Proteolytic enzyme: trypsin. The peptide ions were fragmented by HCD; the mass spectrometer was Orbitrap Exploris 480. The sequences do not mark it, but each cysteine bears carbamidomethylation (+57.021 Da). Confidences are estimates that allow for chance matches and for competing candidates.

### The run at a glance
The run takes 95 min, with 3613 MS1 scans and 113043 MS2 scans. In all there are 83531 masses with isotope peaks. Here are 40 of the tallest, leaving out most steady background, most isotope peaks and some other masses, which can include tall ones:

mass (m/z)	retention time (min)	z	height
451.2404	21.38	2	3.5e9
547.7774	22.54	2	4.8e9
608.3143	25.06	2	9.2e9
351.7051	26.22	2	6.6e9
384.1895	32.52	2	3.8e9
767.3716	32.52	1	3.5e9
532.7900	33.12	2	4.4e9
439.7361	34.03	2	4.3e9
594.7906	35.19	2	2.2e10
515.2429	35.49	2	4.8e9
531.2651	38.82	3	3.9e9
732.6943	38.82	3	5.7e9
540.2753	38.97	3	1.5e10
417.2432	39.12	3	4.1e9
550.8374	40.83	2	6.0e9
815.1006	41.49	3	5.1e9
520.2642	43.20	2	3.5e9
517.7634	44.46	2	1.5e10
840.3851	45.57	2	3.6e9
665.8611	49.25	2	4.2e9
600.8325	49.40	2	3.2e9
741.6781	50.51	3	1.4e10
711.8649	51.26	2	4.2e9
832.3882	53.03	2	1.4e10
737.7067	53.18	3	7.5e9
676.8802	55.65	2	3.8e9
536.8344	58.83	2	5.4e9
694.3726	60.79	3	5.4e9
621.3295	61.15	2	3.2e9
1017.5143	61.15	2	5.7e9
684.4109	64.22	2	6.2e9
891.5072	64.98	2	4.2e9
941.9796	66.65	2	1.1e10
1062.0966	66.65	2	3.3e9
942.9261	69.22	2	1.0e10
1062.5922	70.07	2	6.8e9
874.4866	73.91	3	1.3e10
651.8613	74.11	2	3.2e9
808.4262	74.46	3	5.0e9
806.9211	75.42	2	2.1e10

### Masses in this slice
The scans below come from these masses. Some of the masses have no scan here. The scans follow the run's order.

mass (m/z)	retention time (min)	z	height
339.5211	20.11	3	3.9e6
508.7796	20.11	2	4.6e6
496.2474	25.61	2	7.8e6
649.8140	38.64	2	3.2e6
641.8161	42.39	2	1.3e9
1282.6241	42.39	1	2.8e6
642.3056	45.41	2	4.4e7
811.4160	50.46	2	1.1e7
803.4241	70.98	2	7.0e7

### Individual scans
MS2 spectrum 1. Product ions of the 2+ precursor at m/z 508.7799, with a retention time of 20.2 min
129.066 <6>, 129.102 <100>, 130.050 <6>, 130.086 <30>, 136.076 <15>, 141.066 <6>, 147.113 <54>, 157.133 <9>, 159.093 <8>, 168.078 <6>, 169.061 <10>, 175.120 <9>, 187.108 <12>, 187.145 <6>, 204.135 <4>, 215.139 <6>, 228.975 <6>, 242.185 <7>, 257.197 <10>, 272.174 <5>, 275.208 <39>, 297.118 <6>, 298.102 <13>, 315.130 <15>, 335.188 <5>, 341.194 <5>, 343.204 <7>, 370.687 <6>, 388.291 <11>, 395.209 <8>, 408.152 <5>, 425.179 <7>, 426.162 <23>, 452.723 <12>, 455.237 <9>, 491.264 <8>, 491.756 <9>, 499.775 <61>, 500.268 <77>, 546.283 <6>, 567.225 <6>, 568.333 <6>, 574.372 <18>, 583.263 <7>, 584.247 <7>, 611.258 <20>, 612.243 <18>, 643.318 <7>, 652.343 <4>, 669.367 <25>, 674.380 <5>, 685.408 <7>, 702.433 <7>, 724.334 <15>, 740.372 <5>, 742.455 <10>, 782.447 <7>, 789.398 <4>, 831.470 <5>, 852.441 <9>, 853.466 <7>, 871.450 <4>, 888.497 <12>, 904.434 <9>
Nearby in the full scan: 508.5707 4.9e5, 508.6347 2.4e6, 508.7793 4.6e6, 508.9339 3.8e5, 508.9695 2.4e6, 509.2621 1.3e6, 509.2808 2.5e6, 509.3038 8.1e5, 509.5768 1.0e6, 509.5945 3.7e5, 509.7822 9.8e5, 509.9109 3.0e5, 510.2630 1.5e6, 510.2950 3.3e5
Potential peptides: {"QGEQWIKK": "high, 99%"}
Assigned peaks:
129.066 <6> ?, 129.102 <100> y1-H2O, 130.050 <6> ?, 130.086 <30> y1-NH3, 136.076 <15> ?, 141.066 <6> ?, 147.113 <54> y1, 157.133 <9> ?, 159.093 <8> imm W, 168.078 <6> b2-H2O, 169.061 <10> b2-NH3, 175.120 <9> ?, 187.108 <12> ?, 187.145 <6> ?, 204.135 <4> ?, 215.139 <6> ?, 228.975 <6> ?, 242.185 <7> internal-IK, 257.197 <10> y2-H2O, 272.174 <5> ?, 275.208 <39> y2, 297.118 <6> b3-H2O, 298.102 <13> b3-NH3, 315.130 <15> b3, 335.188 <5> ?, 341.194 <5> ?, 343.204 <7> y5-NH3^2, 370.687 <6> ?, 388.291 <11> y3, 395.209 <8> ?, 408.152 <5> ?, 425.179 <7> b4-H2O, 426.162 <23> b4-NH3, 452.723 <12> ?, 455.237 <9> ?, 491.264 <8> ?, 491.756 <9> ?, 499.775 <61> prec-H2O^2, 500.268 <77> prec-NH3^2, 546.283 <6> ?, 567.225 <6> ?, 568.333 <6> ?, 574.372 <18> y4, 583.263 <7> ?, 584.247 <7> ?, 611.258 <20> b5-H2O, 612.243 <18> b5-NH3, 643.318 <7> ?, 652.343 <4> ?, 669.367 <25> ?, 674.380 <5> ?, 685.408 <7> y5-NH3, 702.433 <7> y5, 724.334 <15> b6-H2O, 740.372 <5> ?, 742.455 <10> ?, 782.447 <7> ?, 789.398 <4> ?, 831.470 <5> y6, 852.441 <9> b7-H2O, 853.466 <7> ?, 871.450 <4> ?, 888.497 <12> y7, 904.434 <9> ?

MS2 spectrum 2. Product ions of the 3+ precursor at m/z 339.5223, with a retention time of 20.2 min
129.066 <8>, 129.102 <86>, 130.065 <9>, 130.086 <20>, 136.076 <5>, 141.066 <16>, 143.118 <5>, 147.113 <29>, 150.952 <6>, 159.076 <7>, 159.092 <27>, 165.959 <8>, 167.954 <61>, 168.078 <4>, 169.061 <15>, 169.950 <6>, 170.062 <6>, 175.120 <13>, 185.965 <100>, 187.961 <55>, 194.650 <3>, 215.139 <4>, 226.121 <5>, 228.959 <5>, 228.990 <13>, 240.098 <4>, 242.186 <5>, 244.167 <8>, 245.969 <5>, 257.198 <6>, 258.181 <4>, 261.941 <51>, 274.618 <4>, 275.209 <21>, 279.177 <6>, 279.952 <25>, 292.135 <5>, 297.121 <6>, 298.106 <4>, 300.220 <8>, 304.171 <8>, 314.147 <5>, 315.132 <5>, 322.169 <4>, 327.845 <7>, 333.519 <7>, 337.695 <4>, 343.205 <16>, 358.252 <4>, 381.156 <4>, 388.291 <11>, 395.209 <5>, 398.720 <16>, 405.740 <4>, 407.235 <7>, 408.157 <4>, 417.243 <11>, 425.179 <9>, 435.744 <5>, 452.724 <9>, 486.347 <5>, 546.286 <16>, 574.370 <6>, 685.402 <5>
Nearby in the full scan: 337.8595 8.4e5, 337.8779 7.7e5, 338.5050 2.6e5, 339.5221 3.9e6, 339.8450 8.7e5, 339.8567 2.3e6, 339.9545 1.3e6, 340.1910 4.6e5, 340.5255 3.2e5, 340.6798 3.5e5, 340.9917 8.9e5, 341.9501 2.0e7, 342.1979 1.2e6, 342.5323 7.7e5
The same neutral mass as scan 1, at another charge and at about the same time. The peaks in common include scan 1's b3, y1, y2, y3 and y4.
Potential peptides: {"QGEQWIKK": "high, 99%"}
Assigned peaks:
129.066 <8> ?, 129.102 <86> y1-H2O, 130.065 <9> ?, 130.086 <20> y1-NH3, 136.076 <5> ?, 141.066 <16> ?, 143.118 <5> ?, 147.113 <29> y1, 150.952 <6> ?, 159.076 <7> ?, 159.092 <27> imm W, 165.959 <8> ?, 167.954 <61> ?, 168.078 <4> b2-H2O, 169.061 <15> b2-NH3, 169.950 <6> ?, 170.062 <6> ?, 175.120 <13> ?, 185.965 <100> ?, 187.961 <55> ?, 194.650 <3> y3^2, 215.139 <4> ?, 226.121 <5> ?, 228.959 <5> ?, 228.990 <13> ?, 240.098 <4> ?, 242.186 <5> ?, 244.167 <8> ?, 245.969 <5> ?, 257.198 <6> y2-H2O, 258.181 <4> y2-NH3, 261.941 <51> ?, 274.618 <4> ?, 275.209 <21> y2, 279.177 <6> y4-NH3^2, 279.952 <25> ?, 292.135 <5> ?, 297.121 <6> b3-H2O, 298.106 <4> b3-NH3, 300.220 <8> ?, 304.171 <8> ?, 314.147 <5> ?, 315.132 <5> b3, 322.169 <4> ?, 327.845 <7> ?, 333.519 <7> prec-H2O^3, 337.695 <4> ?, 343.205 <16> y5-NH3^2, 358.252 <4> ?, 381.156 <4> ?, 388.291 <11> y3, 395.209 <5> ?, 398.720 <16> ?, 405.740 <4> ?, 407.235 <7> y6-H2O^2, 408.157 <4> ?, 417.243 <11> ?, 425.179 <9> b4-H2O, 435.744 <5> y7-H2O^2, 452.724 <9> ?, 486.347 <5> ?, 546.286 <16> ?, 574.370 <6> y4, 685.402 <5> y5-NH3

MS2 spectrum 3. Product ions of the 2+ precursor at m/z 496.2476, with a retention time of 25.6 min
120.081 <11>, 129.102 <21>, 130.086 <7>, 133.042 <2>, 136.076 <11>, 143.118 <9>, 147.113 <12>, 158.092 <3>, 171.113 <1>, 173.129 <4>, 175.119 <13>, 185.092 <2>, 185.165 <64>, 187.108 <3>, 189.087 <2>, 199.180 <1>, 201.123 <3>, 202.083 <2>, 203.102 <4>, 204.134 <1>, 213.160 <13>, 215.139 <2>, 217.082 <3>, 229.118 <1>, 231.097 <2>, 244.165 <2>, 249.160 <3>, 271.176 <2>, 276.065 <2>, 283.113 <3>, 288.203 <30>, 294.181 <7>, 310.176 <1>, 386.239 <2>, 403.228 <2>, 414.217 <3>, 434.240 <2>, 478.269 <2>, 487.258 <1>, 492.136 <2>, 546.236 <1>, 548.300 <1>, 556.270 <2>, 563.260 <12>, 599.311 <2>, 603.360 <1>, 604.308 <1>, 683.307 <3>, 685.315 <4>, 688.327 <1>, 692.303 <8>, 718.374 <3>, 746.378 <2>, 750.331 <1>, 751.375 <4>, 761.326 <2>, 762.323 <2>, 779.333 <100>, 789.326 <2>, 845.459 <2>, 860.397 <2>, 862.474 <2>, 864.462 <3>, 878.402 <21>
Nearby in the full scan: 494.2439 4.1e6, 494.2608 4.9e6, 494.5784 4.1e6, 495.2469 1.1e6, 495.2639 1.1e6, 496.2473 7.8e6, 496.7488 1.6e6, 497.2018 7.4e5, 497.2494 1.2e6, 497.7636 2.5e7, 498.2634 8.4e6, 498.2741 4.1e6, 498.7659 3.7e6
Potential peptides: {"IVSECDLR": "high, 99%"}
Assigned peaks:
120.081 <11> ?, 129.102 <21> ?, 130.086 <7> ?, 133.042 <2> imm C(cam), 136.076 <11> ?, 143.118 <9> ?, 147.113 <12> ?, 158.092 <3> y1-NH3, 171.113 <1> ?, 173.129 <4> ?, 175.119 <13> y1, 185.092 <2> ?, 185.165 <64> a2, 187.108 <3> internal-VS, 189.087 <2> internal-SE-CO, 199.180 <1> ?, 201.123 <3> internal-DL-CO, 202.083 <2> ?, 203.102 <4> ?, 204.134 <1> ?, 213.160 <13> b2, 215.139 <2> ?, 217.082 <3> internal-SE, 229.118 <1> internal-DL, 231.097 <2> ?, 244.165 <2> ?, 249.160 <3> ?, 271.176 <2> y2-NH3, 276.065 <2> internal-CD, 283.113 <3> ?, 288.203 <30> y2, 294.181 <7> ?, 310.176 <1> ?, 386.239 <2> ?, 403.228 <2> y3, 414.217 <3> ?, 434.240 <2> ?, 478.269 <2> ?, 487.258 <1> ?, 492.136 <2> internal-SECD, 546.236 <1> y4-NH3, 548.300 <1> ?, 556.270 <2> ?, 563.260 <12> y4, 599.311 <2> ?, 603.360 <1> ?, 604.308 <1> ?, 683.307 <3> ?, 685.315 <4> ?, 688.327 <1> ?, 692.303 <8> y5, 718.374 <3> ?, 746.378 <2> ?, 750.331 <1> ?, 751.375 <4> ?, 761.326 <2> y6-H2O, 762.323 <2> ?, 779.333 <100> y6, 789.326 <2> ?, 845.459 <2> ?, 860.397 <2> y7-H2O, 862.474 <2> ?, 864.462 <3> ?, 878.402 <21> y7

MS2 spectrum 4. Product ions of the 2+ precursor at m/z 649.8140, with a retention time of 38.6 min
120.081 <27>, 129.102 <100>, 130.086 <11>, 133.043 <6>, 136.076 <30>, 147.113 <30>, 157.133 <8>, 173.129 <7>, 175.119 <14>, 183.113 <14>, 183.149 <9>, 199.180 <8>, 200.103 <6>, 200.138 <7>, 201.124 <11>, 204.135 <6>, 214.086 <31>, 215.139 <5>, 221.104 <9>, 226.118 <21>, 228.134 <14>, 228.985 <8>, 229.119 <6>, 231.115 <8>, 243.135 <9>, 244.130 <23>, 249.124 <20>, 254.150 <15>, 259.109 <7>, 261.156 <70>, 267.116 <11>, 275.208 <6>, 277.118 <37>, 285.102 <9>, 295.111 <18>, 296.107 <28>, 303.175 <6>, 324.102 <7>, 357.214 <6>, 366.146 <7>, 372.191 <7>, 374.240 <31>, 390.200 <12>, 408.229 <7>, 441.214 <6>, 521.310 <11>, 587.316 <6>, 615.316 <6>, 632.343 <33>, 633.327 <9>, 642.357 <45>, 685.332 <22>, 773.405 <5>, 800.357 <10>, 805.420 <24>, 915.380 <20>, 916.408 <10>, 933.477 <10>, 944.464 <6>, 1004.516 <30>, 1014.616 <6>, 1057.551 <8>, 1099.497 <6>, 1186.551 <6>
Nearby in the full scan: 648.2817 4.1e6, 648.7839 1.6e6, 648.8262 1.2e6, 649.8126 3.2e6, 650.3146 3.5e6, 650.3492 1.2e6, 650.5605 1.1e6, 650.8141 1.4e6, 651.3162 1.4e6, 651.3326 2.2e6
Potential peptides: {"FM[+15.9949]AQYPIEAGR": "high, 99%"}
Assigned peaks:
120.081 <27> imm F, 129.102 <100> ?, 130.086 <11> ?, 133.043 <6> ?, 136.076 <30> imm Y, 147.113 <30> ?, 157.133 <8> ?, 173.129 <7> ?, 175.119 <14> y1, 183.113 <14> ?, 183.149 <9> ?, 199.180 <8> ?, 200.103 <6> ?, 200.138 <7> ?, 201.124 <11> ?, 204.135 <6> ?, 214.086 <31> ?, 215.139 <5> ?, 221.104 <9> ?, 226.118 <21> ?, 228.134 <14> ?, 228.985 <8> ?, 229.119 <6> ?, 231.115 <8> b2-CH4SO, 243.135 <9> ?, 244.130 <23> ?, 249.124 <20> ?, 254.150 <15> ?, 259.109 <7> ?, 261.156 <70> ?, 267.116 <11> a2, 275.208 <6> ?, 277.118 <37> ?, 285.102 <9> ?, 295.111 <18> b2, 296.107 <28> ?, 303.175 <6> y3, 324.102 <7> ?, 357.214 <6> ?, 366.146 <7> b3, 372.191 <7> ?, 374.240 <31> ?, 390.200 <12> ?, 408.229 <7> ?, 441.214 <6> ?, 521.310 <11> ?, 587.316 <6> ?, 615.316 <6> ?, 632.343 <33> ?, 633.327 <9> ?, 642.357 <45> y6, 685.332 <22> ?, 773.405 <5> ?, 800.357 <10> ?, 805.420 <24> y7, 915.380 <20> ?, 916.408 <10> ?, 933.477 <10> y8, 944.464 <6> ?, 1004.516 <30> y9, 1014.616 <6> ?, 1057.551 <8> ?, 1099.497 <6> ?, 1186.551 <6> ?

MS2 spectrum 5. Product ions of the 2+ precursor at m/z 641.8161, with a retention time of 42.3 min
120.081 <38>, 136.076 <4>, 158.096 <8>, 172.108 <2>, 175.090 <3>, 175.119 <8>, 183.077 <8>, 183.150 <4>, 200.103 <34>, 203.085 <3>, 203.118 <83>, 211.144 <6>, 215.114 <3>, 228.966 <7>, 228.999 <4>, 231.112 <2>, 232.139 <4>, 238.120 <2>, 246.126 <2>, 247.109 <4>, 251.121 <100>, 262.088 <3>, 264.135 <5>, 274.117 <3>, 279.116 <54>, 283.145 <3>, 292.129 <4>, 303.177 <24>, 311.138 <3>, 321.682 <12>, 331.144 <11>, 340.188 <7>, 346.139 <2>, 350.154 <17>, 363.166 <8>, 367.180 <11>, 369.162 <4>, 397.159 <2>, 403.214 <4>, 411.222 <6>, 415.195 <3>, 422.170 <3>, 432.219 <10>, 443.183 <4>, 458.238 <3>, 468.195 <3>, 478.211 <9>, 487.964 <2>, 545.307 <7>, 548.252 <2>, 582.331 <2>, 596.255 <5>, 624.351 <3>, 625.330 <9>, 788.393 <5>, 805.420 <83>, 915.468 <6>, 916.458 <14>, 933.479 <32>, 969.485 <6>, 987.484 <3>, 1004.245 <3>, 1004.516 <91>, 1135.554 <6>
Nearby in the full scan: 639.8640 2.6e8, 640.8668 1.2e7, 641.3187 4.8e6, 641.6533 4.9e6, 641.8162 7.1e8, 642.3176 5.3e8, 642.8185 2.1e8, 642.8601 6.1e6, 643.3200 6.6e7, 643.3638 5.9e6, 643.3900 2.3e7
Compared with scan 4, this peptide measures about 16.00 Da lighter. Shared peaks include scan 4's y1, y3, y7, y8 and y9. Shifted by that mass: that scan's b2 to 279.116, b3 to 350.154.
Potential peptides: {"FMAQYPIEAGR": "high, 99%"}
Assigned peaks:
120.081 <38> imm F, 136.076 <4> imm Y, 158.096 <8> ?, 172.108 <2> internal-AQ-CO, 175.090 <3> internal-MA-CO, 175.119 <8> y1, 183.077 <8> ?, 183.150 <4> internal-PI-CO, 200.103 <34> internal-AQ, 203.085 <3> internal-MA, 203.118 <83> ?, 211.144 <6> internal-PI, 215.114 <3> y2-NH3, 228.966 <7> ?, 228.999 <4> ?, 231.112 <2> ?, 232.139 <4> y2, 238.120 <2> ?, 246.126 <2> ?, 247.109 <4> ?, 251.121 <100> a2, 262.088 <3> ?, 264.135 <5> internal-QY-CO, 274.117 <3> ?, 279.116 <54> b2, 283.145 <3> ?, 292.129 <4> internal-QY, 303.177 <24> y3, 311.138 <3> ?, 321.682 <12> y6^2, 331.144 <11> internal-MAQ, 340.188 <7> internal-PIE, 346.139 <2> ?, 350.154 <17> b3, 363.166 <8> internal-AQY, 367.180 <11> ?, 369.162 <4> ?, 397.159 <2> ?, 403.214 <4> y7^2, 411.222 <6> internal-PIEA, 415.195 <3> y4-NH3, 422.170 <3> ?, 432.219 <10> y4, 443.183 <4> ?, 458.238 <3> y8-H2O^2, 468.195 <3> ?, 478.211 <9> b4, 487.964 <2> ?, 545.307 <7> y5, 548.252 <2> ?, 582.331 <2> ?, 596.255 <5> ?, 624.351 <3> y6-H2O, 625.330 <9> y6-NH3, 788.393 <5> y7-NH3, 805.420 <83> y7, 915.468 <6> y8-H2O, 916.458 <14> y8-NH3, 933.479 <32> y8, 969.485 <6> ?, 987.484 <3> y9-NH3, 1004.245 <3> ?, 1004.516 <91> y9, 1135.554 <6> y10

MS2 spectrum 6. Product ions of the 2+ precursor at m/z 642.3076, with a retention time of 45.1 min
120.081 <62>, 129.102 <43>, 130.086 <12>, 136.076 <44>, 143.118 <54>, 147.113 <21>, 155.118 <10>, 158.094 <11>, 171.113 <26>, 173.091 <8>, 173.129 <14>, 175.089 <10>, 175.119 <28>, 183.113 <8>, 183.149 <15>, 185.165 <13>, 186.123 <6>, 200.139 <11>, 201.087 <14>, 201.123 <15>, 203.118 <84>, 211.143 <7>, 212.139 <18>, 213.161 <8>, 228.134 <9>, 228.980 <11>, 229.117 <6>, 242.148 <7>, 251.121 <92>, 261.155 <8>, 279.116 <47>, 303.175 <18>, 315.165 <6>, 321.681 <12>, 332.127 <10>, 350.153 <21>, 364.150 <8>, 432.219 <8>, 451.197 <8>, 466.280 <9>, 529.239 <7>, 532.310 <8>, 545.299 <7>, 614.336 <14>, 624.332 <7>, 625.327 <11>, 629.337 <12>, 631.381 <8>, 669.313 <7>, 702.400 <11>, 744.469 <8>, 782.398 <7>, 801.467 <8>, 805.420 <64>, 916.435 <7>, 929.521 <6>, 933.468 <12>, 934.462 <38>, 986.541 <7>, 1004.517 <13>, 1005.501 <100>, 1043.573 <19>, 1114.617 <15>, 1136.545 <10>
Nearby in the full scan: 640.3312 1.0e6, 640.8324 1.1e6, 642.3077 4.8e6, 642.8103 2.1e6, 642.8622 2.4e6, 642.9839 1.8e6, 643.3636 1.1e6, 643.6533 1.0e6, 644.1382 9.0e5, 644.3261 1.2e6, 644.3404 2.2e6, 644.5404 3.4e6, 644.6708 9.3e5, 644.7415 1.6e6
Relative to scan 5, this peptide measures about 0.98 Da heavier. The peaks in common include that scan's b2, b3, y1, y3, y4, y5, y6^2 and y7. Moved by the same mass: that scan's y8 to 934.462, y9 to 1005.501, y10 to 1136.545.
Potential peptides: {"FMAQ[+0.9840]YPIEAGR": "high, 99%"}
Assigned peaks:
120.081 <62> imm F, 129.102 <43> ?, 130.086 <12> ?, 136.076 <44> imm Y, 143.118 <54> ?, 147.113 <21> ?, 155.118 <10> ?, 158.094 <11> y1-NH3, 171.113 <26> ?, 173.091 <8> internal-AQ[+0.9840]-CO, 173.129 <14> ?, 175.089 <10> ?, 175.119 <28> y1, 183.113 <8> ?, 183.149 <15> internal-PI-CO, 185.165 <13> ?, 186.123 <6> ?, 200.139 <11> ?, 201.087 <14> internal-AQ[+0.9840], 201.123 <15> ?, 203.118 <84> ?, 211.143 <7> internal-PI, 212.139 <18> ?, 213.161 <8> ?, 228.134 <9> ?, 228.980 <11> ?, 229.117 <6> ?, 242.148 <7> ?, 251.121 <92> a2, 261.155 <8> ?, 279.116 <47> b2, 303.175 <18> y3, 315.165 <6> ?, 321.681 <12> y6^2, 332.127 <10> internal-MAQ[+0.9840], 350.153 <21> b3, 364.150 <8> internal-AQ[+0.9840]Y, 432.219 <8> y4, 451.197 <8> ?, 466.280 <9> ?, 529.239 <7> ?, 532.310 <8> ?, 545.299 <7> y5, 614.336 <14> ?, 624.332 <7> ?, 625.327 <11> y6-NH3, 629.337 <12> ?, 631.381 <8> ?, 669.313 <7> ?, 702.400 <11> ?, 744.469 <8> ?, 782.398 <7> ?, 801.467 <8> ?, 805.420 <64> y7, 916.435 <7> ?, 929.521 <6> ?, 933.468 <12> ?, 934.462 <38> y8, 986.541 <7> ?, 1004.517 <13> ?, 1005.501 <100> y9, 1043.573 <19> ?, 1114.617 <15> ?, 1136.545 <10> y10

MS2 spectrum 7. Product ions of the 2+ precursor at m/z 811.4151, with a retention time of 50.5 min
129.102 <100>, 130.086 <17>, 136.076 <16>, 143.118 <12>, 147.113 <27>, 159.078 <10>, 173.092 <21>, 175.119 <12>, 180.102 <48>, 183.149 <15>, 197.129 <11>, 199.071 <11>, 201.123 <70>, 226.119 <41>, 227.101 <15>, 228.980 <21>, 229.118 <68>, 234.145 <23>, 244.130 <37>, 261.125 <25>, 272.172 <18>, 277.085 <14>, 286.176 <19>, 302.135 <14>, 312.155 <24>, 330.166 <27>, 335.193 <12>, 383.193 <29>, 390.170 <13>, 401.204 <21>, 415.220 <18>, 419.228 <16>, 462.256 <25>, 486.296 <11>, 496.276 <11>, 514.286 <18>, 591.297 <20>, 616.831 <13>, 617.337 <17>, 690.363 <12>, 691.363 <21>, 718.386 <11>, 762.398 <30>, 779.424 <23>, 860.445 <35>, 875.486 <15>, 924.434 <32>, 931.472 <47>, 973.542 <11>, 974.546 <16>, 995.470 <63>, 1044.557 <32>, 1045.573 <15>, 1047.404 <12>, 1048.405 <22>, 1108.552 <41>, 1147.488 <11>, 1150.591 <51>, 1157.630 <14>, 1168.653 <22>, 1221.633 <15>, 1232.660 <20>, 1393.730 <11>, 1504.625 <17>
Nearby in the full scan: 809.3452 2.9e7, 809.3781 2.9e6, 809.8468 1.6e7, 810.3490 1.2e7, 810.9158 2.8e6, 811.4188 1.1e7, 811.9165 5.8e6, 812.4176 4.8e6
Potential peptides: {"VETALIASM[+15.9949]VESVEK": "fairly high, 90%"}
Assigned peaks:
129.102 <100> y1-H2O, 130.086 <17> y1-NH3, 136.076 <16> ?, 143.118 <12> ?, 147.113 <27> y1, 159.078 <10> ?, 173.092 <21> ?, 175.119 <12> ?, 180.102 <48> ?, 183.149 <15> ?, 197.129 <11> ?, 199.071 <11> ?, 201.123 <70> a2, 226.119 <41> ?, 227.101 <15> ?, 228.980 <21> ?, 229.118 <68> b2, 234.145 <23> ?, 244.130 <37> ?, 261.125 <25> ?, 272.172 <18> ?, 277.085 <14> ?, 286.176 <19> internal-TAL, 302.135 <14> internal-ETA, 312.155 <24> b3-H2O, 330.166 <27> b3, 335.193 <12> ?, 383.193 <29> b4-H2O, 390.170 <13> ?, 401.204 <21> b4, 415.220 <18> internal-ETAL, 419.228 <16> ?, 462.256 <25> y4, 486.296 <11> ?, 496.276 <11> b5-H2O, 514.286 <18> b5, 591.297 <20> y5, 616.831 <13> ?, 617.337 <17> ?, 690.363 <12> y6, 691.363 <21> ?, 718.386 <11> ?, 762.398 <30> ?, 779.424 <23> prec-CH4SO^2, 860.445 <35> ?, 875.486 <15> ?, 924.434 <32> y8, 931.472 <47> y9-CH4SO, 973.542 <11> ?, 974.546 <16> ?, 995.470 <63> y9, 1044.557 <32> y10-CH4SO, 1045.573 <15> ?, 1047.404 <12> ?, 1048.405 <22> ?, 1108.552 <41> y10, 1147.488 <11> ?, 1150.591 <51> ?, 1157.630 <14> ?, 1168.653 <22> ?, 1221.633 <15> y11, 1232.660 <20> ?, 1393.730 <11> y13, 1504.625 <17> ?

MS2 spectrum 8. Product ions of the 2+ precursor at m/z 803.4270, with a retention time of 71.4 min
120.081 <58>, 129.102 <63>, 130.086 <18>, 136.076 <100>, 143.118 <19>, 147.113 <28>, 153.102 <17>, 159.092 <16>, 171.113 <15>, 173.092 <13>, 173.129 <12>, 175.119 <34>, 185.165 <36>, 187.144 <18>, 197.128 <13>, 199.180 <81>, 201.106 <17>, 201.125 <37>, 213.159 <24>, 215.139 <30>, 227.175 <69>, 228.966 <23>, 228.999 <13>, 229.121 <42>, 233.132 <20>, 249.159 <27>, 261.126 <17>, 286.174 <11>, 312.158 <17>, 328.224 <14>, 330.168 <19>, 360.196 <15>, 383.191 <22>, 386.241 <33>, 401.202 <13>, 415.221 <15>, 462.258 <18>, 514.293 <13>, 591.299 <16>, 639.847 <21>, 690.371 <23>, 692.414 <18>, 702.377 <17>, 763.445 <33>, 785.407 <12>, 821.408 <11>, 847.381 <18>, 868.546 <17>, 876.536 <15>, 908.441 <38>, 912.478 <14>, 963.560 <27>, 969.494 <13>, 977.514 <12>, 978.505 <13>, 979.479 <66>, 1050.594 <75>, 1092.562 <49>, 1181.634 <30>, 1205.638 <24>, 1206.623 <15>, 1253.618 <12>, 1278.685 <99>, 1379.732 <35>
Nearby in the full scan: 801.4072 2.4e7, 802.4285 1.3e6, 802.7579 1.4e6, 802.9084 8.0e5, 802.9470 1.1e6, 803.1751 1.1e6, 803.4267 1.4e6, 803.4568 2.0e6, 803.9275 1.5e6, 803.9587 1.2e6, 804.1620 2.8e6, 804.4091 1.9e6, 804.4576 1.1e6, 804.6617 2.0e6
Against scan 7, this peptide measures about 15.98 Da lighter. The peaks in common include scan 7's b2, b3, b4, b5, y1, y4, y5 and y6. Moved by the same mass: that scan's y8 to 908.441, y9 to 979.479, y10 to 1092.562, y11 to 1205.638.
Potential peptides: {"VETALIASMVESVEK": "high, 99%"}
Assigned peaks:
120.081 <58> ?, 129.102 <63> y1-H2O, 130.086 <18> y1-NH3, 136.076 <100> ?, 143.118 <19> ?, 147.113 <28> y1, 153.102 <17> ?, 159.092 <16> ?, 171.113 <15> ?, 173.092 <13> ?, 173.129 <12> ?, 175.119 <34> ?, 185.165 <36> ?, 187.144 <18> ?, 197.128 <13> ?, 199.180 <81> ?, 201.106 <17> ?, 201.125 <37> a2, 213.159 <24> ?, 215.139 <30> ?, 227.175 <69> ?, 228.966 <23> ?, 228.999 <13> ?, 229.121 <42> b2, 233.132 <20> ?, 249.159 <27> ?, 261.126 <17> ?, 286.174 <11> ?, 312.158 <17> b3-H2O, 328.224 <14> ?, 330.168 <19> b3, 360.196 <15> ?, 383.191 <22> b4-H2O, 386.241 <33> ?, 401.202 <13> b4, 415.221 <15> internal-ETAL, 462.258 <18> y4, 514.293 <13> b5, 591.299 <16> y5, 639.847 <21> ?, 690.371 <23> y6, 692.414 <18> ?, 702.377 <17> ?, 763.445 <33> ?, 785.407 <12> ?, 821.408 <11> y7, 847.381 <18> ?, 868.546 <17> ?, 876.536 <15> ?, 908.441 <38> y8, 912.478 <14> ?, 963.560 <27> ?, 969.494 <13> ?, 977.514 <12> ?, 978.505 <13> ?, 979.479 <66> y9, 1050.594 <75> ?, 1092.562 <49> y10, 1181.634 <30> ?, 1205.638 <24> y11, 1206.623 <15> ?, 1253.618 <12> ?, 1278.685 <99> ?, 1379.732 <35> ?

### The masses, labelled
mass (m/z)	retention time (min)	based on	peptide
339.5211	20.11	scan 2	QGEQWIKK
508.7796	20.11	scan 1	QGEQWIKK
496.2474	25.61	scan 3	IVSECDLR
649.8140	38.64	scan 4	FM[+15.9949]AQYPIEAGR
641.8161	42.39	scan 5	FMAQYPIEAGR
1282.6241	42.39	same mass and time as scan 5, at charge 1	FMAQYPIEAGR
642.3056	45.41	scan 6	FMAQ[+0.9840]YPIEAGR
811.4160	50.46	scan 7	VETALIASM[+15.9949]VESVEK
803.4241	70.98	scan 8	VETALIASMVESVEK